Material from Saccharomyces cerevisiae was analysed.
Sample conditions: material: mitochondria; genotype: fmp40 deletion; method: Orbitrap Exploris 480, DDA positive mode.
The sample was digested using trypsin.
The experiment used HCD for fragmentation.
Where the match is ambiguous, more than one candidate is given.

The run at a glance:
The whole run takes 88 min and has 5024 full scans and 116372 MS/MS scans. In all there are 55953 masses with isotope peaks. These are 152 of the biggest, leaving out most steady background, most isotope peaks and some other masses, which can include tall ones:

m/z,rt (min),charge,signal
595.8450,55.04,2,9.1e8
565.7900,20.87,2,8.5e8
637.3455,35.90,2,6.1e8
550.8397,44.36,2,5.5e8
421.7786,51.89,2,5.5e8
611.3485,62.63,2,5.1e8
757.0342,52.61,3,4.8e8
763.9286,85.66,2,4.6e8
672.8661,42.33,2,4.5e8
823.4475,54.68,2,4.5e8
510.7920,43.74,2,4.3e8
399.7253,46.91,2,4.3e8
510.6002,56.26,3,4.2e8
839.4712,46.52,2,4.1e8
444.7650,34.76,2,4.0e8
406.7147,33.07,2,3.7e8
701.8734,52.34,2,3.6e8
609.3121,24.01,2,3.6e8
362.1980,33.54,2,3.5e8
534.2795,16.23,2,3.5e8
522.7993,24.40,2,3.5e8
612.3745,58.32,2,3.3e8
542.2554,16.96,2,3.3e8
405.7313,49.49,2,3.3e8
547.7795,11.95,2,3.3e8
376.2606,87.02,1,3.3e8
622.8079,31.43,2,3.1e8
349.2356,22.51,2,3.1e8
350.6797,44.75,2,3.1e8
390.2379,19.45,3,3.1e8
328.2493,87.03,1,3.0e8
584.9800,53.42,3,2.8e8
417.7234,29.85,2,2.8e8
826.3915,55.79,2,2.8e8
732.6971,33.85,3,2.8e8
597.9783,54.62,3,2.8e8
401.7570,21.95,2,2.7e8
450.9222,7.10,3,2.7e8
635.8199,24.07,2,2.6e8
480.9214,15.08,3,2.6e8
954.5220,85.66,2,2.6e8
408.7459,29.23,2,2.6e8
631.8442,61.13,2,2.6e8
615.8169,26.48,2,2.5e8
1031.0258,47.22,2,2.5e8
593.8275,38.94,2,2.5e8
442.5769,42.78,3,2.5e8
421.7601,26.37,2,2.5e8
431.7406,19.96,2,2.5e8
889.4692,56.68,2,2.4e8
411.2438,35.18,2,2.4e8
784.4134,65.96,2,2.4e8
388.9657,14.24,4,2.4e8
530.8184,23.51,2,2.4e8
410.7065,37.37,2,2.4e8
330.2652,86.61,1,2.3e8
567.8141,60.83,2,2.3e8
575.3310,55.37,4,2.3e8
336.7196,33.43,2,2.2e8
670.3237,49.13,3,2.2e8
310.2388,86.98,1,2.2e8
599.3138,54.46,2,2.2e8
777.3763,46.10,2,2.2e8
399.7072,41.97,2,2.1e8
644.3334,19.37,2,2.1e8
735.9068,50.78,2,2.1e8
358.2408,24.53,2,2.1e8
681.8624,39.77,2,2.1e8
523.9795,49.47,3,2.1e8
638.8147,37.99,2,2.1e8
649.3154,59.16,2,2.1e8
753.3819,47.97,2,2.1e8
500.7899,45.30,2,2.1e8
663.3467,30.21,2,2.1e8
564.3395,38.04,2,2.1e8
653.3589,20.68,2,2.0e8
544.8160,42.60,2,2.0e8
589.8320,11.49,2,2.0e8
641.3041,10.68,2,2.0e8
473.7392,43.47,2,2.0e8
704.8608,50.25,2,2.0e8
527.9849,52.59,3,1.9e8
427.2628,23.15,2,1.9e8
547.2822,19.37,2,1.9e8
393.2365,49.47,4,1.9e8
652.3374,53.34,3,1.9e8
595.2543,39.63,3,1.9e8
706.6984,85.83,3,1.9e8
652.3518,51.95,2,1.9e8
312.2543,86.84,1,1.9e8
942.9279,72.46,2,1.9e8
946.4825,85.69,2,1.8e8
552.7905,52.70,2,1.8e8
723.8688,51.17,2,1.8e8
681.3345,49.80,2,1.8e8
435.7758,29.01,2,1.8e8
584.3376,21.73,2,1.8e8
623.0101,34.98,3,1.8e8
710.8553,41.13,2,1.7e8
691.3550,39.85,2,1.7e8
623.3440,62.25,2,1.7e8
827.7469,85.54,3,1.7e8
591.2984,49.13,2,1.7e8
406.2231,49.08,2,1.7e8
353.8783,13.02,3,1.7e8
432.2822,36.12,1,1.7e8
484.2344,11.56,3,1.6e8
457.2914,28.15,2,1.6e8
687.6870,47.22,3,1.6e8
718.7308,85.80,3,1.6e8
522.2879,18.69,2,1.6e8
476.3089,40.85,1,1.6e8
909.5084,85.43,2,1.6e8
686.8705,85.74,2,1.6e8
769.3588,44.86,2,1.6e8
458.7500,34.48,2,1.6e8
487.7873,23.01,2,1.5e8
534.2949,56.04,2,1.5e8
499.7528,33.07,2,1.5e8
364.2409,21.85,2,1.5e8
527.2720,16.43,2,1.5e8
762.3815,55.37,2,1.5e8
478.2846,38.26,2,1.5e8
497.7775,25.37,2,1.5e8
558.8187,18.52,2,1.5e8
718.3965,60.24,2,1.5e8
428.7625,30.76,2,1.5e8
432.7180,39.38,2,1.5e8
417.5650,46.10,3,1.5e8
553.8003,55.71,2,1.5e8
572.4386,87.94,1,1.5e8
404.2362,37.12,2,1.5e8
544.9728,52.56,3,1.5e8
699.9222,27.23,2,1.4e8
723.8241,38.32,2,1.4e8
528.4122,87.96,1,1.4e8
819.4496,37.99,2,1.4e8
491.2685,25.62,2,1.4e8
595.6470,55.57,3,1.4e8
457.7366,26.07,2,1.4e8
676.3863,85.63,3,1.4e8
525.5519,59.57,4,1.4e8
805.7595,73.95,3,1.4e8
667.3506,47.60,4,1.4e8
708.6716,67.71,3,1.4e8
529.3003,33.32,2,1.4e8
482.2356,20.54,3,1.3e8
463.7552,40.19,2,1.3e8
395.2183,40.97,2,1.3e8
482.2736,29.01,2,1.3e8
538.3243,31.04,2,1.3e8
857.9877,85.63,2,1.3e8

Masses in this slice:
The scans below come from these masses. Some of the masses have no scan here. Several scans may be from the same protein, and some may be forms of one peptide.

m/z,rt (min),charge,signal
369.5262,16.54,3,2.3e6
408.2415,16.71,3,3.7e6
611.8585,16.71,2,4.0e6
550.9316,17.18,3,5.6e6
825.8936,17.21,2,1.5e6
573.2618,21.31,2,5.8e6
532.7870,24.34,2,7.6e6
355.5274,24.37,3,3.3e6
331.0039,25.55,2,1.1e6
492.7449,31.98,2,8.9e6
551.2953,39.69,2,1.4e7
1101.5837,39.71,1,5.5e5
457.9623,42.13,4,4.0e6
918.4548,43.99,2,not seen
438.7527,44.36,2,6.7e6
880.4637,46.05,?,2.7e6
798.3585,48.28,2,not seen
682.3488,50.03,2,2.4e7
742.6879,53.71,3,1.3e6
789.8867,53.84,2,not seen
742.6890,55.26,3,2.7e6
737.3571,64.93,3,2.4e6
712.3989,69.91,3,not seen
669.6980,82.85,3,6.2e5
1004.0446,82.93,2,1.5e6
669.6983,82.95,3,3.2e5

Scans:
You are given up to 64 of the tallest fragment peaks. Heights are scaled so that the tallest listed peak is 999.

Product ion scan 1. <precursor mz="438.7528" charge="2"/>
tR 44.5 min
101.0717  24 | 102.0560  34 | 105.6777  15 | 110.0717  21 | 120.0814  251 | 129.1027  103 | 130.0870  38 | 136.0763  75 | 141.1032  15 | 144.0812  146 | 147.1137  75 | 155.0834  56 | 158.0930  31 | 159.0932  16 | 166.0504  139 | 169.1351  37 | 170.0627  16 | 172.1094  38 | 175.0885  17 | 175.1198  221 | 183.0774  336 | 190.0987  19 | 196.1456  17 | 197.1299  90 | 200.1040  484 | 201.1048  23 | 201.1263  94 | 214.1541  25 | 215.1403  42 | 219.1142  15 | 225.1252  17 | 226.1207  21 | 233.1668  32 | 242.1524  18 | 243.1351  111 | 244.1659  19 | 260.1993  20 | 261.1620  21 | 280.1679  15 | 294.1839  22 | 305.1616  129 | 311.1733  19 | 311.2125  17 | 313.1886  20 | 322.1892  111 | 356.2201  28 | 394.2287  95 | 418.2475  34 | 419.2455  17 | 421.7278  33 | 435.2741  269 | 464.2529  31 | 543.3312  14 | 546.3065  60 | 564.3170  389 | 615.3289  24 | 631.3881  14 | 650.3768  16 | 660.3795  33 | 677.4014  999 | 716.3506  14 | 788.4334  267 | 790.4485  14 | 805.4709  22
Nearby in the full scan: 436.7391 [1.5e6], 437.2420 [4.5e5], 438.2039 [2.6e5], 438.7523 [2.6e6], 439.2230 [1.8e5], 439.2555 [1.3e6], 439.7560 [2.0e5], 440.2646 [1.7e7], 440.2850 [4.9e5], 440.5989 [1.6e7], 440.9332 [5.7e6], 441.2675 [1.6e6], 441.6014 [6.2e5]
Putative peptide: AQLEIFR (99%)
Source protein: Protein PET100, mitochondrial (PET100, P38958)
Ion assignments: Q immonium 101.07, E immonium 102.06, F immonium 120.08, y1-NH3 158.09, a2 172.11, y1 175.12, b2-NH3 183.08, b2 200.10, b2 M+1 201.10, internal QL-CO 214.15, internal LE-CO 215.14, internal LE-H2O 225.13, internal IF-CO 233.17, internal QL 242.15, internal LE 243.14, internal IF 261.16, y2-NH3 305.16, b3 313.19, y2 322.19, internal LEI 356.22, y6-H2O^2+ 394.23, y3-NH3 418.25, y3 435.27, y4-H2O 546.31, y4 564.32, y5-NH3 660.38, y5 677.40, y6-NH3 788.43

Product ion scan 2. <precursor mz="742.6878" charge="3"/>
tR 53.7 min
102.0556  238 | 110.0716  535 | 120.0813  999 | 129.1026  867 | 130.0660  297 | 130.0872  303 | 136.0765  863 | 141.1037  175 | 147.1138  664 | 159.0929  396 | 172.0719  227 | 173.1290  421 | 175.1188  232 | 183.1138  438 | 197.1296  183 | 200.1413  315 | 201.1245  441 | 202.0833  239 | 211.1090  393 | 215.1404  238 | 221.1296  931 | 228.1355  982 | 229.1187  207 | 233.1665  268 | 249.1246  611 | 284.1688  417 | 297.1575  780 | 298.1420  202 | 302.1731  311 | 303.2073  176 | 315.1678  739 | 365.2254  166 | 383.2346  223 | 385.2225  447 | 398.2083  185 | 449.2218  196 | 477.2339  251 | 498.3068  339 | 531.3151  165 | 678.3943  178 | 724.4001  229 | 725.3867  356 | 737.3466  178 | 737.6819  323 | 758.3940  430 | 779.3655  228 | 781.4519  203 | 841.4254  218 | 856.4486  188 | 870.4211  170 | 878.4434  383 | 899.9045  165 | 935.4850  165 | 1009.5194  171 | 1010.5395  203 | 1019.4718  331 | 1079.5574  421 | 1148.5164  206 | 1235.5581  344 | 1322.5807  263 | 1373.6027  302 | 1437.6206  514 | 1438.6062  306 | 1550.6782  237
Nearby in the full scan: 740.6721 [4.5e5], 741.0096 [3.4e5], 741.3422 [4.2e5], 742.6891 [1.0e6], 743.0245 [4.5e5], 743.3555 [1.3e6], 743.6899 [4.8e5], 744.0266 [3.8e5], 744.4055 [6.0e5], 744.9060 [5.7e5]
Putative peptide: INSITFLDSSENM[+15.9949]MEITHK (95%)
Source protein: Methyltransferase OMS1, mitochondrial (OMS1, Q06668)
Ion assignments: E immonium 102.06, H immonium 110.07, F immonium 120.08, y1-H2O 129.10, y1-NH3 130.09, y1 147.11, internal SI-CO 173.13, internal SI-H2O 183.11, internal IT-H2O 197.13, a2 200.14, internal SI 201.12, internal NS 202.08, b2-NH3 211.11, internal IT 215.14, internal TF-CO 221.13, b2 228.14, internal LD 229.12, internal TF 249.12, b3-H2O 297.16, b3-NH3 298.14, internal SIT 302.17, b3 315.17, y3 385.22, internal TFLD 477.23, y4 498.31, y6 758.39, y7-CH4SO 841.43, y15^2+ 899.90, y8 1019.47, y9 1148.52, y10 1235.56, y11 1322.58, y12-CH4SO 1373.60, y12 1437.62, y13 1550.68

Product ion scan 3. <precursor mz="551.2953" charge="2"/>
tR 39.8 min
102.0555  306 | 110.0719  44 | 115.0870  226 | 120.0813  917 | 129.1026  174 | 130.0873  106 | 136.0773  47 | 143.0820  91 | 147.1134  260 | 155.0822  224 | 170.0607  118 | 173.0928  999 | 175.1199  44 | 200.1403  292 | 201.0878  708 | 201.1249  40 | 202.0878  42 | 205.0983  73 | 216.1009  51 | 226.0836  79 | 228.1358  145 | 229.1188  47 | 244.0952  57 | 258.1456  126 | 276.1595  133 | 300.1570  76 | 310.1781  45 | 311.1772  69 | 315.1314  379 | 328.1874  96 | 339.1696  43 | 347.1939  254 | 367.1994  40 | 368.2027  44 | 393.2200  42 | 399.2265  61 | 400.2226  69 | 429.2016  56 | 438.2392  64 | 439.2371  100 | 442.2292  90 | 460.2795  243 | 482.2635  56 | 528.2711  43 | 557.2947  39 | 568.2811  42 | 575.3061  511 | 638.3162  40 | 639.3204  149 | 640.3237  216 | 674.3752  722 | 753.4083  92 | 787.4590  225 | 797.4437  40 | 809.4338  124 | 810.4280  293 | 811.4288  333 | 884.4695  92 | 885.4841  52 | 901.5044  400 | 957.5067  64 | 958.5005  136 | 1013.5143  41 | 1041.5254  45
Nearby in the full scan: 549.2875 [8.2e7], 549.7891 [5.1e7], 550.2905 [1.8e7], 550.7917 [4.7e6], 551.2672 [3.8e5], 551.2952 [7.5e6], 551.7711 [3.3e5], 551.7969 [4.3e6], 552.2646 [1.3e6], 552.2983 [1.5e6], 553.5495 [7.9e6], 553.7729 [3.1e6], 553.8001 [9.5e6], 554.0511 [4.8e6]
Putative peptide: AENLVDLAEK (99%)
Source protein: Methyltransferase OMS1, mitochondrial (OMS1, Q06668)
Ion assignments: E immonium 102.06, y1-H2O 129.10, y1-NH3 130.09, y1 147.11, a2 173.09, internal NL-CO 200.14, b2 201.09, internal DL-CO 201.12, internal EN-CO 216.10, internal EN-H2O 226.08, internal NL 228.14, internal DL 229.12, internal EN 244.10, y2-H2O 258.15, y2 276.16, internal DLA 300.16, b3 315.13, internal LVD 328.19, y3 347.19, internal VDLA 399.23, internal DLAE 429.20, internal NLVD 442.23, y4 460.28, y5-H2O 557.29, y5 575.31, y6 674.38, y7 787.46, y8-NH3 884.47, y8 901.50, y9-NH3 1013.51

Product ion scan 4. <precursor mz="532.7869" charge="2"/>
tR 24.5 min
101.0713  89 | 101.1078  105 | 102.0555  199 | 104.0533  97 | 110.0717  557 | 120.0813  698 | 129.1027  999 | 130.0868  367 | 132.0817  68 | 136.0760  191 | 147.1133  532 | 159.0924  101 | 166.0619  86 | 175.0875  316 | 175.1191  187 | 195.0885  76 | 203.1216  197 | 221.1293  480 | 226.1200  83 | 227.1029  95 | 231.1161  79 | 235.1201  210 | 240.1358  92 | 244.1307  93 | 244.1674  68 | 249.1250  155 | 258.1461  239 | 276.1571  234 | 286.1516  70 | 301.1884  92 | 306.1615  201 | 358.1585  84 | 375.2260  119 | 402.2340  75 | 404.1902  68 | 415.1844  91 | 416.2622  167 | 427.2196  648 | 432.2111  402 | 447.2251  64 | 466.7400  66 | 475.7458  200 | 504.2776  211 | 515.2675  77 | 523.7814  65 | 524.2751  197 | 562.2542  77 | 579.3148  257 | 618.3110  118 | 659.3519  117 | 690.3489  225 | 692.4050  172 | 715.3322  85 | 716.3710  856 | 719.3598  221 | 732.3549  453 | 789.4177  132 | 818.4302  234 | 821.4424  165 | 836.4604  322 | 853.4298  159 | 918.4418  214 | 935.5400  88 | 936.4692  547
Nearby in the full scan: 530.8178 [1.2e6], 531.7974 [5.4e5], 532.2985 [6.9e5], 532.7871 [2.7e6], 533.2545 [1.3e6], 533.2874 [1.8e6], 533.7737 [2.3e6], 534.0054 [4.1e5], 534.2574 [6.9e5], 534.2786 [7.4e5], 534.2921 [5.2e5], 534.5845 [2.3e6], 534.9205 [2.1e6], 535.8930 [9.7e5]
Putative peptide: KDELGFVEK (99%)
Source protein: Methyltransferase OMS1, mitochondrial (OMS1, Q06668)
Ion assignments: a1 101.11, E immonium 102.06, F immonium 120.08, y1-H2O 129.10, y1-NH3 130.09, y1 147.11, b2-H2O 226.12, b2-NH3 227.10, b4-NH3^2+ 235.12, b2 244.13, y2-H2O 258.15, y2 276.16, y3 375.23, internal DELG 415.18, internal ELGF 447.23, precursor-H2O^2+ 523.78, precursor-NH3^2+ 524.28, y5 579.31, b6 690.35, y6 692.41, b7 789.42, y7 821.44, y8 936.47
Probable co-eluting peptide: FWNSETGPK [z=2] - y2 244.17, y3 301.19, y4 402.23, y6 618.31, y7 732.35, y8 918.44

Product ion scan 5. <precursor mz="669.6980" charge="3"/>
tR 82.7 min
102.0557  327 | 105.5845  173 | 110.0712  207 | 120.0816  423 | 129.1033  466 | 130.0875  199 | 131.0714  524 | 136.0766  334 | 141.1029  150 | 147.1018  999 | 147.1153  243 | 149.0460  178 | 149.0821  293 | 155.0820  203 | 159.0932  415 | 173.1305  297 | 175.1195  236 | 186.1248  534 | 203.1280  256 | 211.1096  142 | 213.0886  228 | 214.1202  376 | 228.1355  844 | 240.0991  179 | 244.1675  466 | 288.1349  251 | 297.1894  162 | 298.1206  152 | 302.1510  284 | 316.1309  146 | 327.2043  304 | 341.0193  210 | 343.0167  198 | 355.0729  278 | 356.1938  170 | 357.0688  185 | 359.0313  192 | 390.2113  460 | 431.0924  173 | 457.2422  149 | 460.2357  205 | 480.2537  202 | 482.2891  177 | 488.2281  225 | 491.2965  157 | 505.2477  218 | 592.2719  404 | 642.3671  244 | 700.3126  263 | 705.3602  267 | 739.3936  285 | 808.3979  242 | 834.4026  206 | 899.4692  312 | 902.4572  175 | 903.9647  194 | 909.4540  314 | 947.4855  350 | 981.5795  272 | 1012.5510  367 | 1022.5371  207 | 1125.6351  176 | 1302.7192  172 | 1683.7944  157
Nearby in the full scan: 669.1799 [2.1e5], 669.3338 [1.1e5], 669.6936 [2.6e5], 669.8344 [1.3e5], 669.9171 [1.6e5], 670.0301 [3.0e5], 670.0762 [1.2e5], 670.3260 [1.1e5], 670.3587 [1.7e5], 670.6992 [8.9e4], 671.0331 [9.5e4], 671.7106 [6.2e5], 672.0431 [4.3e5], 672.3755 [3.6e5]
Putative peptide: LNVPGFWPDPATLNQIPK (90%)
Source protein: Protein PET100, mitochondrial (PET100, P38958)
Ion assignments: F immonium 120.08, y1-H2O 129.10, y1-NH3 130.09, y1 147.12, W immonium 159.09, b2-NH3 211.11, b2 228.14, y2 244.17, internal PGF 302.15, b3 327.20, internal LNQ 356.19, internal TLNQ 457.24, y9-H2O^2+ 482.29, y9^2+ 491.30, internal PGFWPD 700.31, y9 981.58

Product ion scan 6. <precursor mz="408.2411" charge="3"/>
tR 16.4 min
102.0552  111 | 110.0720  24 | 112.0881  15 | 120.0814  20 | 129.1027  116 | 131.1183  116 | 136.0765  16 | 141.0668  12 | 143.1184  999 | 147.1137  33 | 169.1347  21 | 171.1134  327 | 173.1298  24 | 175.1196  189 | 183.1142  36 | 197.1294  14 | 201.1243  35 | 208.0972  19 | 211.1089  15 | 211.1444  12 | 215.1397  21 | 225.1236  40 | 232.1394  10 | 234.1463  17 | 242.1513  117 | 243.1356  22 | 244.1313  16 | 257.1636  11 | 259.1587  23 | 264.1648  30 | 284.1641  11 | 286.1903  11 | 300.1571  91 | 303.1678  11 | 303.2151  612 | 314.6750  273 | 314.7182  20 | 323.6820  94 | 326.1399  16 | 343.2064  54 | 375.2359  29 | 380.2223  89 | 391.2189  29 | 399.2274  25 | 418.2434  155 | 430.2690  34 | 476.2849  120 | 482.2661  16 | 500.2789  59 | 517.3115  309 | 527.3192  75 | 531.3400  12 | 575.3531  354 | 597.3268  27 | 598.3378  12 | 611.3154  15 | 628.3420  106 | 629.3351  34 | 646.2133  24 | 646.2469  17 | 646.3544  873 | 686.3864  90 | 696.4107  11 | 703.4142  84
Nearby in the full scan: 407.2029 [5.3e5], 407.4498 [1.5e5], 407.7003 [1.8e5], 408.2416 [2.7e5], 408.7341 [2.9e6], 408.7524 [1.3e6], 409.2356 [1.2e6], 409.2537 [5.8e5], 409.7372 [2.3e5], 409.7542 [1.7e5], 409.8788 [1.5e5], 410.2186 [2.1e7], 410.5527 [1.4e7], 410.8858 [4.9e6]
Putative peptide: KELEPVPPVSK (90%)
Source protein: Methyltransferase OMS1, mitochondrial (OMS1, Q06668)
Ion assignments: E immonium 102.06, y1-H2O 129.10, y1 147.11, y2 234.15, y5^2+ 264.16, y4 430.27, b4-H2O 482.27, b4 500.28, y5 527.32, b5 597.33

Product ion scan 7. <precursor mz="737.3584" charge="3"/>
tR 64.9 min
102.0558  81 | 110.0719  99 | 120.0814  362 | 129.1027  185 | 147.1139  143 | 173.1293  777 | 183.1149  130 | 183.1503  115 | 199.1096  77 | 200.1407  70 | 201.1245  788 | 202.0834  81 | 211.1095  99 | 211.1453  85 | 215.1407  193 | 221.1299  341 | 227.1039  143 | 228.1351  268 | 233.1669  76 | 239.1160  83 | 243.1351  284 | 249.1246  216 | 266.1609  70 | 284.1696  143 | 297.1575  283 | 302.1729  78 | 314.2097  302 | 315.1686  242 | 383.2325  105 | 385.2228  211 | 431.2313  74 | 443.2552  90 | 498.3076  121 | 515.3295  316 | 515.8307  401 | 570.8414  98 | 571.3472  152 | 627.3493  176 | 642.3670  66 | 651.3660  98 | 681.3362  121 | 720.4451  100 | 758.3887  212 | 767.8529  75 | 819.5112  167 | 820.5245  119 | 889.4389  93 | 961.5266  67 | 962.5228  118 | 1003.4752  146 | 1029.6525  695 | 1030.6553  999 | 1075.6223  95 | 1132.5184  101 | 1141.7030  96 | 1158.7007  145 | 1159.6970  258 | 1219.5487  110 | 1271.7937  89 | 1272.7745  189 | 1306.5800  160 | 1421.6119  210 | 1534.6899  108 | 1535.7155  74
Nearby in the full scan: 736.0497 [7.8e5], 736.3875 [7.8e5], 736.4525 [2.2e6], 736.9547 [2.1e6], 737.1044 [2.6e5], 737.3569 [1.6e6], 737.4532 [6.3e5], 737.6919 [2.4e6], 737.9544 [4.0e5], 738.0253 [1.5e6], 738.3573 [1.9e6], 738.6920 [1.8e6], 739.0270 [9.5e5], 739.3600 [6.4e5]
Against scan 2, the neutral mass is about 15.99 Da lighter. The peaks in common include scan 2's b2, b3, y1, y3, y4 and y6. Shifted by that mass: scan 2's y8 to 1003.48, y9 to 1132.52, y10 to 1219.55, y11 to 1306.58, y12 to 1421.61.
Putative peptide: INSITFLDSSENMMEITHK (99%)
Source protein: Methyltransferase OMS1, mitochondrial (OMS1, Q06668)
Ion assignments: E immonium 102.06, H immonium 110.07, F immonium 120.08, y1-H2O 129.10, y1 147.11, a2 200.14, b2-NH3 211.11, b2 228.14, y2-H2O 266.16, y2 284.17, b3-H2O 297.16, internal SIT 302.17, b3 315.17, y3 385.22, y4 498.31, y5 627.35, y6 758.39, y13^2+ 767.85, y7 889.44, y8 1003.48, y9 1132.52, y10 1219.55, y11 1306.58, y12 1421.61, y13 1534.69

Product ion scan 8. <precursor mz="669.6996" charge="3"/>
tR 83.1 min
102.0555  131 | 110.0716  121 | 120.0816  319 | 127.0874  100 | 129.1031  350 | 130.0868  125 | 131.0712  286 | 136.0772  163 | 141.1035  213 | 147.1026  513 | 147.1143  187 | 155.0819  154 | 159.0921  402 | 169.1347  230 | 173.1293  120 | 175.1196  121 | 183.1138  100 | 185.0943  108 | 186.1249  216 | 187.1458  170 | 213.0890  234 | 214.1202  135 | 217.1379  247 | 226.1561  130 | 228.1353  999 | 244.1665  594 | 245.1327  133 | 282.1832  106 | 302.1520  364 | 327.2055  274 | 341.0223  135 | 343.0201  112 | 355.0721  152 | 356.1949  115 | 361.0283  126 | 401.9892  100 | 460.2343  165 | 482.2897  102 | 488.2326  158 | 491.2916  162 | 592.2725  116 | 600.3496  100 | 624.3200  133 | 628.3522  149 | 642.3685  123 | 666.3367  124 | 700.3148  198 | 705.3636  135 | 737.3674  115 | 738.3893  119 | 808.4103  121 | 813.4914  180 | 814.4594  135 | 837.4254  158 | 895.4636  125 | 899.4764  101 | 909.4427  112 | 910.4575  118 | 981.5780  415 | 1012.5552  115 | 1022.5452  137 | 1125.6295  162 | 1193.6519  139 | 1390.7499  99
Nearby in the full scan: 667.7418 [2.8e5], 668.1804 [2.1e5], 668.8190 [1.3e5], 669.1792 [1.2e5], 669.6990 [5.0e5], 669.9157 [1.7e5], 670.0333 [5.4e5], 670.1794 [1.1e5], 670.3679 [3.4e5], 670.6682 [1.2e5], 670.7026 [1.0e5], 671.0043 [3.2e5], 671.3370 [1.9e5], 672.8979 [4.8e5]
The same precursor as scan 5 and at about the same time. Recurring here: that scan's b2, b3, y1, y2, y9 and y9^2+.
Putative peptide: LNVPGFWPDPATLNQIPK (90%)
Source protein: Protein PET100, mitochondrial (PET100, P38958)
Ion assignments: F immonium 120.08, y1-H2O 129.10, y1-NH3 130.09, y1 147.11, W immonium 159.09, y2-H2O 226.16, b2 228.14, y2 244.17, internal PGF 302.15, b3 327.21, internal LNQ 356.19, y9-H2O^2+ 482.29, internal PGFW 488.23, y9^2+ 491.29, a6 600.35, b6 628.35, internal PGFWPD 700.31, y7 813.49, y9 981.58, y11 1193.65, b13-H2O 1390.75

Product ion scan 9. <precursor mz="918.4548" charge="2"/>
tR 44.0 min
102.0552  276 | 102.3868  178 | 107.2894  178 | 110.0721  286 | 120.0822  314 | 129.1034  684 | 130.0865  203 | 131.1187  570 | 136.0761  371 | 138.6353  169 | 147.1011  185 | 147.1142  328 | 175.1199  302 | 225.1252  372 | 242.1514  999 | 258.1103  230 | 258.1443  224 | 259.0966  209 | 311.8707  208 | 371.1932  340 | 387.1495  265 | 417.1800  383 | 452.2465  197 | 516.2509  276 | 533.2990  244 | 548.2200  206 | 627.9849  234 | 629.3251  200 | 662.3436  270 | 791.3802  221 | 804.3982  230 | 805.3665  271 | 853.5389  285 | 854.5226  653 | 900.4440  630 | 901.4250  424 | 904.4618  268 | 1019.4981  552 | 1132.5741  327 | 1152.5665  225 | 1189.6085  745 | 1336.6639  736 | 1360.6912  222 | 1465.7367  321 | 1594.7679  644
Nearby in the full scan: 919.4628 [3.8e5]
Putative peptide: IQEEFGLDLEEEKEK (99%)
Source protein: Protein PET100, mitochondrial (PET100, P38958)
Ion assignments: E immonium 102.06, F immonium 120.08, y1-H2O 129.10, y1-NH3 130.09, y1 147.11, b2-NH3 225.13, b2 242.15, internal QE 258.11, y2-H2O 258.14, internal EE 259.10, b3 371.19, y4 533.30, y5 662.34, y6 791.38, y7 904.46, y8 1019.50, y9 1132.57, y10 1189.61, y11 1336.66, y12 1465.74, y13 1594.77

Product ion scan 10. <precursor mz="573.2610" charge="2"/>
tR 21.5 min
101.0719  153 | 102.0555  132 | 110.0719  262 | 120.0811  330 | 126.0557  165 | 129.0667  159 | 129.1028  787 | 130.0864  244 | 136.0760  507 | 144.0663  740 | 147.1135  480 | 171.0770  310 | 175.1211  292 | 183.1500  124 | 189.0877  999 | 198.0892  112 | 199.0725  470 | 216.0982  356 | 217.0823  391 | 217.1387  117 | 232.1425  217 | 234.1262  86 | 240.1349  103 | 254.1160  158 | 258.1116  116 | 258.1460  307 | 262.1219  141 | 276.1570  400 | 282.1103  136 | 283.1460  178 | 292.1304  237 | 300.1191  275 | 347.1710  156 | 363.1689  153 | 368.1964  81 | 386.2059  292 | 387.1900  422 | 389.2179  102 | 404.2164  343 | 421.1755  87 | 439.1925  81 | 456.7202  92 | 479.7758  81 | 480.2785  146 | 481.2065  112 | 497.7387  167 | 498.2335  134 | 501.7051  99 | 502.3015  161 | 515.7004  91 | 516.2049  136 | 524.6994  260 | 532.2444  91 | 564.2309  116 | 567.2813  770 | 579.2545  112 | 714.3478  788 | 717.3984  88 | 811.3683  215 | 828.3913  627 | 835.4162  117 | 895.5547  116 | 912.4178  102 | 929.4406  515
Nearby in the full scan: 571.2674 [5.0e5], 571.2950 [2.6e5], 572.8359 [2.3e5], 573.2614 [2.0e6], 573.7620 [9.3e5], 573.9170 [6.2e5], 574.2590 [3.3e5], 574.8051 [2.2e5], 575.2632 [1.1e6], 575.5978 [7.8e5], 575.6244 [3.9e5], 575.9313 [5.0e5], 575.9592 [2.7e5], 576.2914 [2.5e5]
Putative peptide: DTTNFYQEK (99%)
Source protein: Methyltransferase OMS1, mitochondrial (OMS1, Q06668)
Ion assignments: Q immonium 101.07, E immonium 102.06, F immonium 120.08, y1-H2O 129.10, y1-NH3 130.09, Y immonium 136.08, y1 147.11, a2 189.09, internal TN-H2O 198.09, b2-H2O 199.07, internal TN 216.10, b2 217.08, internal NF-CO 234.13, internal QE 258.11, y2-H2O 258.15, internal NF 262.12, y2 276.16, internal YQ 292.13, b3-H2O 300.12, internal TNF 363.17, y3-H2O 386.21, y3-NH3 387.19, y3 404.22, internal YQE 421.18, y4 567.28, y5 714.35, y6-NH3 811.37, y6 828.39, y7-NH3 912.42, y7 929.44

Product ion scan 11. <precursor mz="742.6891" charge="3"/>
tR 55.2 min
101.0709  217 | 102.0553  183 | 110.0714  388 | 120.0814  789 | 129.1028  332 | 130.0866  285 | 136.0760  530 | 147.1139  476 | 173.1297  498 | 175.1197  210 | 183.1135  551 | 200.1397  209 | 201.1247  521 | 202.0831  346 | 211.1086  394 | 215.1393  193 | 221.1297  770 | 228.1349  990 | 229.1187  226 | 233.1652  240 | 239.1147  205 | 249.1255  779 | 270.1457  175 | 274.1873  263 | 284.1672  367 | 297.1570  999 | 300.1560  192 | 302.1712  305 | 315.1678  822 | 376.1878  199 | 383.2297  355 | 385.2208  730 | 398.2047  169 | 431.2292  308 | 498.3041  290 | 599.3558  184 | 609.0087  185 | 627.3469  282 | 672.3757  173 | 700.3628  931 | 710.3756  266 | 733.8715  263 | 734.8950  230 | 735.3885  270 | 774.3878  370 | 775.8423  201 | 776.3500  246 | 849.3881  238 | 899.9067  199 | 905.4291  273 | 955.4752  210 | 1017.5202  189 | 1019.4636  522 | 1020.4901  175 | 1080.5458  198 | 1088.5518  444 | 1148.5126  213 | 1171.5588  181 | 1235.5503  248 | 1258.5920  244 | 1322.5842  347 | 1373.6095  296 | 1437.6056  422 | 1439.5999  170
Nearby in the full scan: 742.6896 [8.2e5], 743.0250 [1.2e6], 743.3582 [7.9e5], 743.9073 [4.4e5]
The same precursor as scan 2. A modification may sit on another residue here, which would move the fragments between the two sites. The peaks in common include scan 2's y3, y4, y8, y9, y10, y11, y12 and y15^2+.
Putative peptide: INSITFLDSSENMM[+15.9949]EITHK (95%)
Source protein: Methyltransferase OMS1, mitochondrial (OMS1, Q06668)
Ion assignments: E immonium 102.06, H immonium 110.07, F immonium 120.08, y1-H2O 129.10, y1-NH3 130.09, y1 147.11, internal SI-CO 173.13, internal SI-H2O 183.11, a2 200.14, internal SI 201.12, internal NS 202.08, b2-NH3 211.11, internal IT 215.14, internal TF-CO 221.13, b2 228.13, internal LD 229.12, internal TH 239.11, internal TF 249.13, y2 284.17, b3-H2O 297.16, internal SIT 302.17, b3 315.17, internal FLD 376.19, y3 385.22, y4 498.30, y5 627.35, y6 774.39, y13^2+ 775.84, y13^2+ M+1 776.35, y14^2+ 849.39, y15^2+ 899.91, y7 905.43, y8-CH4SO 955.48, y8 1019.46, y9 1148.51, y10 1235.55, y11 1322.58, y12-CH4SO 1373.61, y12 1437.61

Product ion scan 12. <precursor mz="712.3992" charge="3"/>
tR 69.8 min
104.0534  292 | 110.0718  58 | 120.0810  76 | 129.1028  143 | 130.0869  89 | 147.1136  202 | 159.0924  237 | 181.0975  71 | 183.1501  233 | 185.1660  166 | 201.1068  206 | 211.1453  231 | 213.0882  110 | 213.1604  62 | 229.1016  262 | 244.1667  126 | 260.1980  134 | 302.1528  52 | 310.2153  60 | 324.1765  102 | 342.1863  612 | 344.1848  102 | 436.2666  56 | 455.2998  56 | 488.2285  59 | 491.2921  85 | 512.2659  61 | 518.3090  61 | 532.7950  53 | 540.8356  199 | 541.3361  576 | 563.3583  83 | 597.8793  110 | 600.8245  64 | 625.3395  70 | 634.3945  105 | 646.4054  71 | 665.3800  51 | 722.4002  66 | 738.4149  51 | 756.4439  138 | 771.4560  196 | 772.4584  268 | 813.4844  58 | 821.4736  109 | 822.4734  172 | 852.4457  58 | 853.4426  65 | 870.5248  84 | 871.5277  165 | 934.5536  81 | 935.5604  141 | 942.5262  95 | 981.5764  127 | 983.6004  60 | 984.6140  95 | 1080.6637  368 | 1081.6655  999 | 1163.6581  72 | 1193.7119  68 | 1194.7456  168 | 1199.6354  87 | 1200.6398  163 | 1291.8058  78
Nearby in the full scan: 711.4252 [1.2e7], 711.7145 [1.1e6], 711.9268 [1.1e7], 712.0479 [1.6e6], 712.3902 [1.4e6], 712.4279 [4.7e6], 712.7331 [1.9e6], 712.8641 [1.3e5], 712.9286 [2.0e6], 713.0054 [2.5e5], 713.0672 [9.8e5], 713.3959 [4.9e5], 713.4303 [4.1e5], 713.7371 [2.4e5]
Compared with scan 8, the neutral mass is about 128.10 Da heavier. The peaks in common include scan 8's y1, y2, y7, y9 and y9^2+. Moved by the same mass: scan 8's b3 to 455.30 (b4 here), b6 to 756.44 (b7 here).
Putative peptide: KLNVPGFWPDPATLNQIPK (90%)
Source protein: Protein PET100, mitochondrial (PET100, P38958)
Ion assignments: F immonium 120.08, y1-H2O 129.10, y1-NH3 130.09, y1 147.11, W immonium 159.09, y2 244.17, b4 455.30, y9^2+ 491.29, b7 756.44, y7 813.48, b8 942.53, y9 981.58

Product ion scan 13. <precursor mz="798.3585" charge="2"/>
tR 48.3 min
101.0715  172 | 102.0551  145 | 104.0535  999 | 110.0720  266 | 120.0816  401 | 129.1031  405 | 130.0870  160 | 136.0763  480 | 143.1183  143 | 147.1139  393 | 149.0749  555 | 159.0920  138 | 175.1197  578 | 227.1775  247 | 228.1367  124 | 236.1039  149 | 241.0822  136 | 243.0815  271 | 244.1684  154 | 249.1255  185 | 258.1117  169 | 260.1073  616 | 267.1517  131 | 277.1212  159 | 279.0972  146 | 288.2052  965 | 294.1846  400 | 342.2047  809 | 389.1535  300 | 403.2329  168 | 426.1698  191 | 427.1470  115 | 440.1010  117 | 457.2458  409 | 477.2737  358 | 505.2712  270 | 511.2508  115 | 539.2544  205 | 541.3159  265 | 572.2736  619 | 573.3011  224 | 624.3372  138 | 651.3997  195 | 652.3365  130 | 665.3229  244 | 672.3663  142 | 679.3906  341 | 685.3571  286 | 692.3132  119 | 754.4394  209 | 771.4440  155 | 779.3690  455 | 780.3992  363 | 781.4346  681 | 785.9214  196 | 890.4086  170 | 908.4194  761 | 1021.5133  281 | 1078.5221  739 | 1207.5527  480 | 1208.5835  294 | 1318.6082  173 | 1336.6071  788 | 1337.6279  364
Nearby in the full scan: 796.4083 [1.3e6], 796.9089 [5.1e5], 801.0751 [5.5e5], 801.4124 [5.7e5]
Putative peptide: MQEEGIENFDDIR (99%)
Source protein: Methyltransferase OMS1, mitochondrial (OMS1, Q06668)
Ion assignments: Q immonium 101.07, E immonium 102.06, M immonium 104.05, F immonium 120.08, y1 175.12, b2-NH3 243.08, internal QE 258.11, b2 260.11, y2 288.21, b3 389.15, y3 403.23, y8^2+ 511.25, y5 665.32, y6 779.37, y7-H2O 890.41, y7 908.42, y8 1021.51, y9 1078.52, y10 1207.55, y11-H2O 1318.61, y11 1336.61

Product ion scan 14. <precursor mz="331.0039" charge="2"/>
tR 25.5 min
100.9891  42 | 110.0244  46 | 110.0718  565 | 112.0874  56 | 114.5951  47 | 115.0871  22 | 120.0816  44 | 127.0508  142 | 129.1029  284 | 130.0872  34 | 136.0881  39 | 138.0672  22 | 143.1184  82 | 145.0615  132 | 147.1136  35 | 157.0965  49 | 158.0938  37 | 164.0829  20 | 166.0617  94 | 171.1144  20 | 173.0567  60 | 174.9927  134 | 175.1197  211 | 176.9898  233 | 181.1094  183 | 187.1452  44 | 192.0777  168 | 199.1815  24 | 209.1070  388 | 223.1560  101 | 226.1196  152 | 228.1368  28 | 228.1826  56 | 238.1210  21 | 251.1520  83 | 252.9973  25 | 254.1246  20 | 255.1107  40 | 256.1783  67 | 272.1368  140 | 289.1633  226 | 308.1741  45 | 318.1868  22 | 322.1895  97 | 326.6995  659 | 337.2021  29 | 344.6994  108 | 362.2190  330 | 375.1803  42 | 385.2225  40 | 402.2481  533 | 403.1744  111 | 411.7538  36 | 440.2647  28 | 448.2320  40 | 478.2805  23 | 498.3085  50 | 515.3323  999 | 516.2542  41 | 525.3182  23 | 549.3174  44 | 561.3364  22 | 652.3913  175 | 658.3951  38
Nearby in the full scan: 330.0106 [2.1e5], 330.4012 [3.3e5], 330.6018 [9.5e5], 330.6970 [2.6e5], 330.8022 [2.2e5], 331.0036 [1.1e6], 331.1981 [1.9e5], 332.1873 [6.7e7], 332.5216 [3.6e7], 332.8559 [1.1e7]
Putative peptide: unknown

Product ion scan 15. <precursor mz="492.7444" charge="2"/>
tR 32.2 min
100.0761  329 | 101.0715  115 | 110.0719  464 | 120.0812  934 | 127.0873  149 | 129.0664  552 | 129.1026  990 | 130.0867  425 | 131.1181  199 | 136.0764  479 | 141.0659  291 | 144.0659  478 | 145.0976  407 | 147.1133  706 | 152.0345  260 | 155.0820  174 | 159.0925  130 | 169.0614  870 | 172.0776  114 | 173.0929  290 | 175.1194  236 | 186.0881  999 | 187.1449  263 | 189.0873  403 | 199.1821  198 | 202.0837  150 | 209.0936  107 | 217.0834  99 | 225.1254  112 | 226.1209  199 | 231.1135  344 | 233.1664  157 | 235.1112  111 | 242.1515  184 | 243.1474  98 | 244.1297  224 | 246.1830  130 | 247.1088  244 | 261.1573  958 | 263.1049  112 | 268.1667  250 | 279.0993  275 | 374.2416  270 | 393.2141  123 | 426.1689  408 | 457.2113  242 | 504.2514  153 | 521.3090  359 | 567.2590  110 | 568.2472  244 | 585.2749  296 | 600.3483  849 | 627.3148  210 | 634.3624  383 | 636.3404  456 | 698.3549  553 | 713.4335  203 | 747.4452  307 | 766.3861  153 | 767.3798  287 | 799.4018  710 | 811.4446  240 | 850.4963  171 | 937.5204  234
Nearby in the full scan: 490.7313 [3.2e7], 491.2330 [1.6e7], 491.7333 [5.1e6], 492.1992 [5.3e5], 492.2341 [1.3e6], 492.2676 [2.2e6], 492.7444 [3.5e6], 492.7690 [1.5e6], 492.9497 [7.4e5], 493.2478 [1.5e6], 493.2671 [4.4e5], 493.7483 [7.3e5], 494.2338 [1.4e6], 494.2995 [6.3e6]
Putative peptide: GQYDFINK (99%)
Source protein: Methyltransferase OMS1, mitochondrial (OMS1, Q06668)
Ion assignments: Q immonium 101.07, F immonium 120.08, y1-H2O 129.10, y1-NH3 130.09, Y immonium 136.08, y1 147.11, b2-NH3 169.06, b2 186.09, y2-H2O 243.15, y2-NH3 244.13, y2 261.16, y3 374.24, internal YDF 426.17, y4 521.31, y5 636.34, y6 799.40
Probable co-eluting peptide: IQAAGVSHIPNLTR [z=3] - y1 175.12, b2 242.15, y5 600.35, y6 713.43, y7 850.50, y8 937.52

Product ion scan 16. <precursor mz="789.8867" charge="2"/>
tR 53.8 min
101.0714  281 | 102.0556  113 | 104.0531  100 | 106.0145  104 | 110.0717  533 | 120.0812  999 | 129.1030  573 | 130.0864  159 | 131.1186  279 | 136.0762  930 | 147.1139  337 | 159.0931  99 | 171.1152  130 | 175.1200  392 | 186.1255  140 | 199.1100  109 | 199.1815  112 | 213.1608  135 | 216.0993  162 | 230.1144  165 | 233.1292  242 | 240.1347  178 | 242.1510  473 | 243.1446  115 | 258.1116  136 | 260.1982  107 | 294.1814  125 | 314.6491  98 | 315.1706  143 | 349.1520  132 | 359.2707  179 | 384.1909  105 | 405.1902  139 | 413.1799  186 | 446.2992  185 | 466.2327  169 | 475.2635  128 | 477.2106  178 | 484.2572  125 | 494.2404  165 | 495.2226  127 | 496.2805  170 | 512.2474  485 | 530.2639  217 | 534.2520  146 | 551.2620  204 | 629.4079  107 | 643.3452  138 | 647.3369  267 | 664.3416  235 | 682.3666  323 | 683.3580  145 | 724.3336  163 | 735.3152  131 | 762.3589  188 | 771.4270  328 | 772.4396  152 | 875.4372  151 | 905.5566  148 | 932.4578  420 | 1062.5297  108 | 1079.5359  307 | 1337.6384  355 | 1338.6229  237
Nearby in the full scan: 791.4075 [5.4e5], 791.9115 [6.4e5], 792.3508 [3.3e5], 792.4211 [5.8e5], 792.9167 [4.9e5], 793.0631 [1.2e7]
Compared with scan 9, this peptide measures about 257.14 Da lighter. Shared peaks include that scan's b2 and y1. Shifted by that mass: that scan's y6 to 534.25 (y4 here), y7 to 647.34 (y5 here), y8 to 762.36 (y6 here), y9 to 875.44 (y7 here), y10 to 932.46 (y8 here).
Putative peptide: IQEEFGLDLEEEK (99%)
Source protein: Protein PET100, mitochondrial (PET100, P38958)
Ion assignments: Q immonium 101.07, E immonium 102.06, F immonium 120.08, y1-H2O 129.10, y1-NH3 130.09, y1 147.11, b2 242.15, y3 405.19, y4 534.25, y5 647.34, y12-H2O^2+ 724.33, y6 762.36, y7 875.44, y8 932.46, y9 1079.54, y11 1337.64

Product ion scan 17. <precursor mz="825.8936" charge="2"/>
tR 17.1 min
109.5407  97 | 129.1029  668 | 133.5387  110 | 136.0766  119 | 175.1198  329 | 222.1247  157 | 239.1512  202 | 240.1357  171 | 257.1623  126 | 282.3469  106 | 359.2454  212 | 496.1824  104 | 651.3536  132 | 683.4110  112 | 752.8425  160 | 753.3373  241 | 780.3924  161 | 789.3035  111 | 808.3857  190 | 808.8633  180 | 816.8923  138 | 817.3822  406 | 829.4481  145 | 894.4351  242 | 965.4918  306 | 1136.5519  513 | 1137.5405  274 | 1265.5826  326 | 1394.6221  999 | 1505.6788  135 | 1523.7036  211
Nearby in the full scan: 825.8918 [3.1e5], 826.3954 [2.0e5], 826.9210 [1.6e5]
Putative peptide: KQEEGNANEYEALR (99%)
Source protein: Methyltransferase OMS1, mitochondrial (OMS1, Q06668)
Ion assignments: Y immonium 136.08, y1 175.12, b2-H2O 239.15, b2-NH3 240.14, b2 257.16, y3 359.25, y5 651.35, y13-H2O^2+ 752.84, y13-NH3^2+ 753.34, y6 780.39, precursor-H2O^2+ 816.89, precursor-NH3^2+ 817.38, y7 894.44, y11 1265.58, y12 1394.62

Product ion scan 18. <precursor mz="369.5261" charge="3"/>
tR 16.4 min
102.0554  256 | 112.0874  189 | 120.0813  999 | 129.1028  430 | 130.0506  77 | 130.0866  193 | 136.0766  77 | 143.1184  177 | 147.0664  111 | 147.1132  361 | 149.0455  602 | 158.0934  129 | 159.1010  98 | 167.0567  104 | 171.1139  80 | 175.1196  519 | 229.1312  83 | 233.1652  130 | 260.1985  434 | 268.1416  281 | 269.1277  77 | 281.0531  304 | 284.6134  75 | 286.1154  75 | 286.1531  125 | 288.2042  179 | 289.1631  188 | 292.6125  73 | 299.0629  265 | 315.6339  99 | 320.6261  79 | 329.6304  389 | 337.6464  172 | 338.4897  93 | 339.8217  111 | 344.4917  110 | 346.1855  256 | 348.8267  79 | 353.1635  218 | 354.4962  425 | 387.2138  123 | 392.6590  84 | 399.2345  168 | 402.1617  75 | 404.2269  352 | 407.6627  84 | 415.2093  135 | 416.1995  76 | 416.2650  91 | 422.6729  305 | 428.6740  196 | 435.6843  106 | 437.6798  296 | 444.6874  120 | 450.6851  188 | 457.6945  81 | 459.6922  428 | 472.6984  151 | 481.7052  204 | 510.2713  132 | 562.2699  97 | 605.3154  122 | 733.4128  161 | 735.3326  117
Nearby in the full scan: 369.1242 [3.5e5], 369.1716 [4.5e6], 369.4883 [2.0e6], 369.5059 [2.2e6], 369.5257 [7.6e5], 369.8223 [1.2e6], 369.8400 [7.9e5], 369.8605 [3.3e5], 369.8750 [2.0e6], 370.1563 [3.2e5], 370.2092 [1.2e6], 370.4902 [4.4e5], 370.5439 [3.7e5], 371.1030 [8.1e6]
Putative peptide: ERFEEQLR (99%)
Source protein: Methyltransferase OMS1, mitochondrial (OMS1, Q06668)
Ion assignments: a1 102.06, R-NH3 immonium 112.09, F immonium 120.08, y1-NH3 158.09, y1 175.12, b2-H2O 268.14, b2-NH3 269.13, b2 286.15, y2 288.20, b5-NH3^2+ 337.65, y3-NH3 399.23, b3-H2O 415.21, b3-NH3 416.20, y3 416.27, b4 562.27

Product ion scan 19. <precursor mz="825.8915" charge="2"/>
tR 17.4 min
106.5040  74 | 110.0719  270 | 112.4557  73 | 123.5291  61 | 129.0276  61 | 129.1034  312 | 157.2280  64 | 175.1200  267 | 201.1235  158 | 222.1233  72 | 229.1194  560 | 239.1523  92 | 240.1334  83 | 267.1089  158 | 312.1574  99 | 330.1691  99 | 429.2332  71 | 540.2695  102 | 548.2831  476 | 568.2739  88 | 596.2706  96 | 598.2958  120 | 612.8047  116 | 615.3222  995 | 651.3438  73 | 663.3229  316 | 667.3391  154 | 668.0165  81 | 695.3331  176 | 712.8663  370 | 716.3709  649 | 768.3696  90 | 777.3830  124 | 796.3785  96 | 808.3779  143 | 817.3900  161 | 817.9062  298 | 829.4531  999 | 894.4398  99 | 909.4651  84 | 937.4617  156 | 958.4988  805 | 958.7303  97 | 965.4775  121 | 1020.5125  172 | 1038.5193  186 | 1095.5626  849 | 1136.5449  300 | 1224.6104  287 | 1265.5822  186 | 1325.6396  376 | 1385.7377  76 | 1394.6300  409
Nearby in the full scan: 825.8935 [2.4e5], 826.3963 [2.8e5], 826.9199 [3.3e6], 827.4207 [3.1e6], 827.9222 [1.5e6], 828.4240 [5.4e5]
The same precursor as scan 17 and at about the same time. Shared peaks include that scan's y1, y5, y7, y11 and y12.
Putative peptide: KQEEGNANEYEALR (99%)
Source protein: Methyltransferase OMS1, mitochondrial (OMS1, Q06668)
Ion assignments: y1 175.12, b2-H2O 239.15, b2-NH3 240.13, y9^2+ 540.27, y5 651.34, precursor-NH3^2+ 817.39, y7 894.44, y8 965.48, y10 1136.54, y11 1265.58, y12 1394.63

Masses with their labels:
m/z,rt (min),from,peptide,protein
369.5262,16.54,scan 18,ERFEEQLR,OMS1
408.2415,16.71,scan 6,KELEPVPPVSK,OMS1
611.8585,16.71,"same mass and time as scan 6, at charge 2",KELEPVPPVSK,OMS1
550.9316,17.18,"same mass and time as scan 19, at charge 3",KQEEGNANEYEALR,OMS1
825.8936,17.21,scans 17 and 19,KQEEGNANEYEALR,OMS1
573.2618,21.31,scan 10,DTTNFYQEK,OMS1
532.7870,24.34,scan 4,KDELGFVEK,OMS1
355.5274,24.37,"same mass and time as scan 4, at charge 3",KDELGFVEK,OMS1
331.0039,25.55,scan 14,no label,-
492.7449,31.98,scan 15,GQYDFINK,OMS1
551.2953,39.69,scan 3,AENLVDLAEK,OMS1
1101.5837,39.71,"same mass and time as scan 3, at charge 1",AENLVDLAEK,OMS1
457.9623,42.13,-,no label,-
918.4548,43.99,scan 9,IQEEFGLDLEEEKEK,PET100
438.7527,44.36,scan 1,AQLEIFR,PET100
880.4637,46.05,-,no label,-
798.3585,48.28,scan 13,MQEEGIENFDDIR,OMS1
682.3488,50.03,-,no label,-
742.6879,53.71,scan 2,INSITFLDSSENM[+15.9949]MEITHK,OMS1
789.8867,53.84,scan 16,IQEEFGLDLEEEK,PET100
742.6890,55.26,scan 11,INSITFLDSSENMM[+15.9949]EITHK,OMS1
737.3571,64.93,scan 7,INSITFLDSSENMMEITHK,OMS1
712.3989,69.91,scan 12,KLNVPGFWPDPATLNQIPK,PET100
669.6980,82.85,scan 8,LNVPGFWPDPATLNQIPK,PET100
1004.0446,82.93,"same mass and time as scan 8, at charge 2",LNVPGFWPDPATLNQIPK,PET100
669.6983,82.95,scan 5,LNVPGFWPDPATLNQIPK,PET100

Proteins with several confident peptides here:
- Scans 1, 5, 8, 9, 12 and 16: 5 peptides of Protein PET100, mitochondrial (PET100, P38958). These scans cover residues 14-20, 42-60 and 87-101 of its 111 residues.
- Scans 2, 3, 4, 6, 7, 10, 11, 13, 15, 17, 18 and 19: 9 peptides of Methyltransferase OMS1, mitochondrial (OMS1, Q06668). These scans cover residues 77-84, 140-153, 175-187, 205-213, 264-282, 301-310, 365-372, 429-437 and 460-470 of its 471 residues.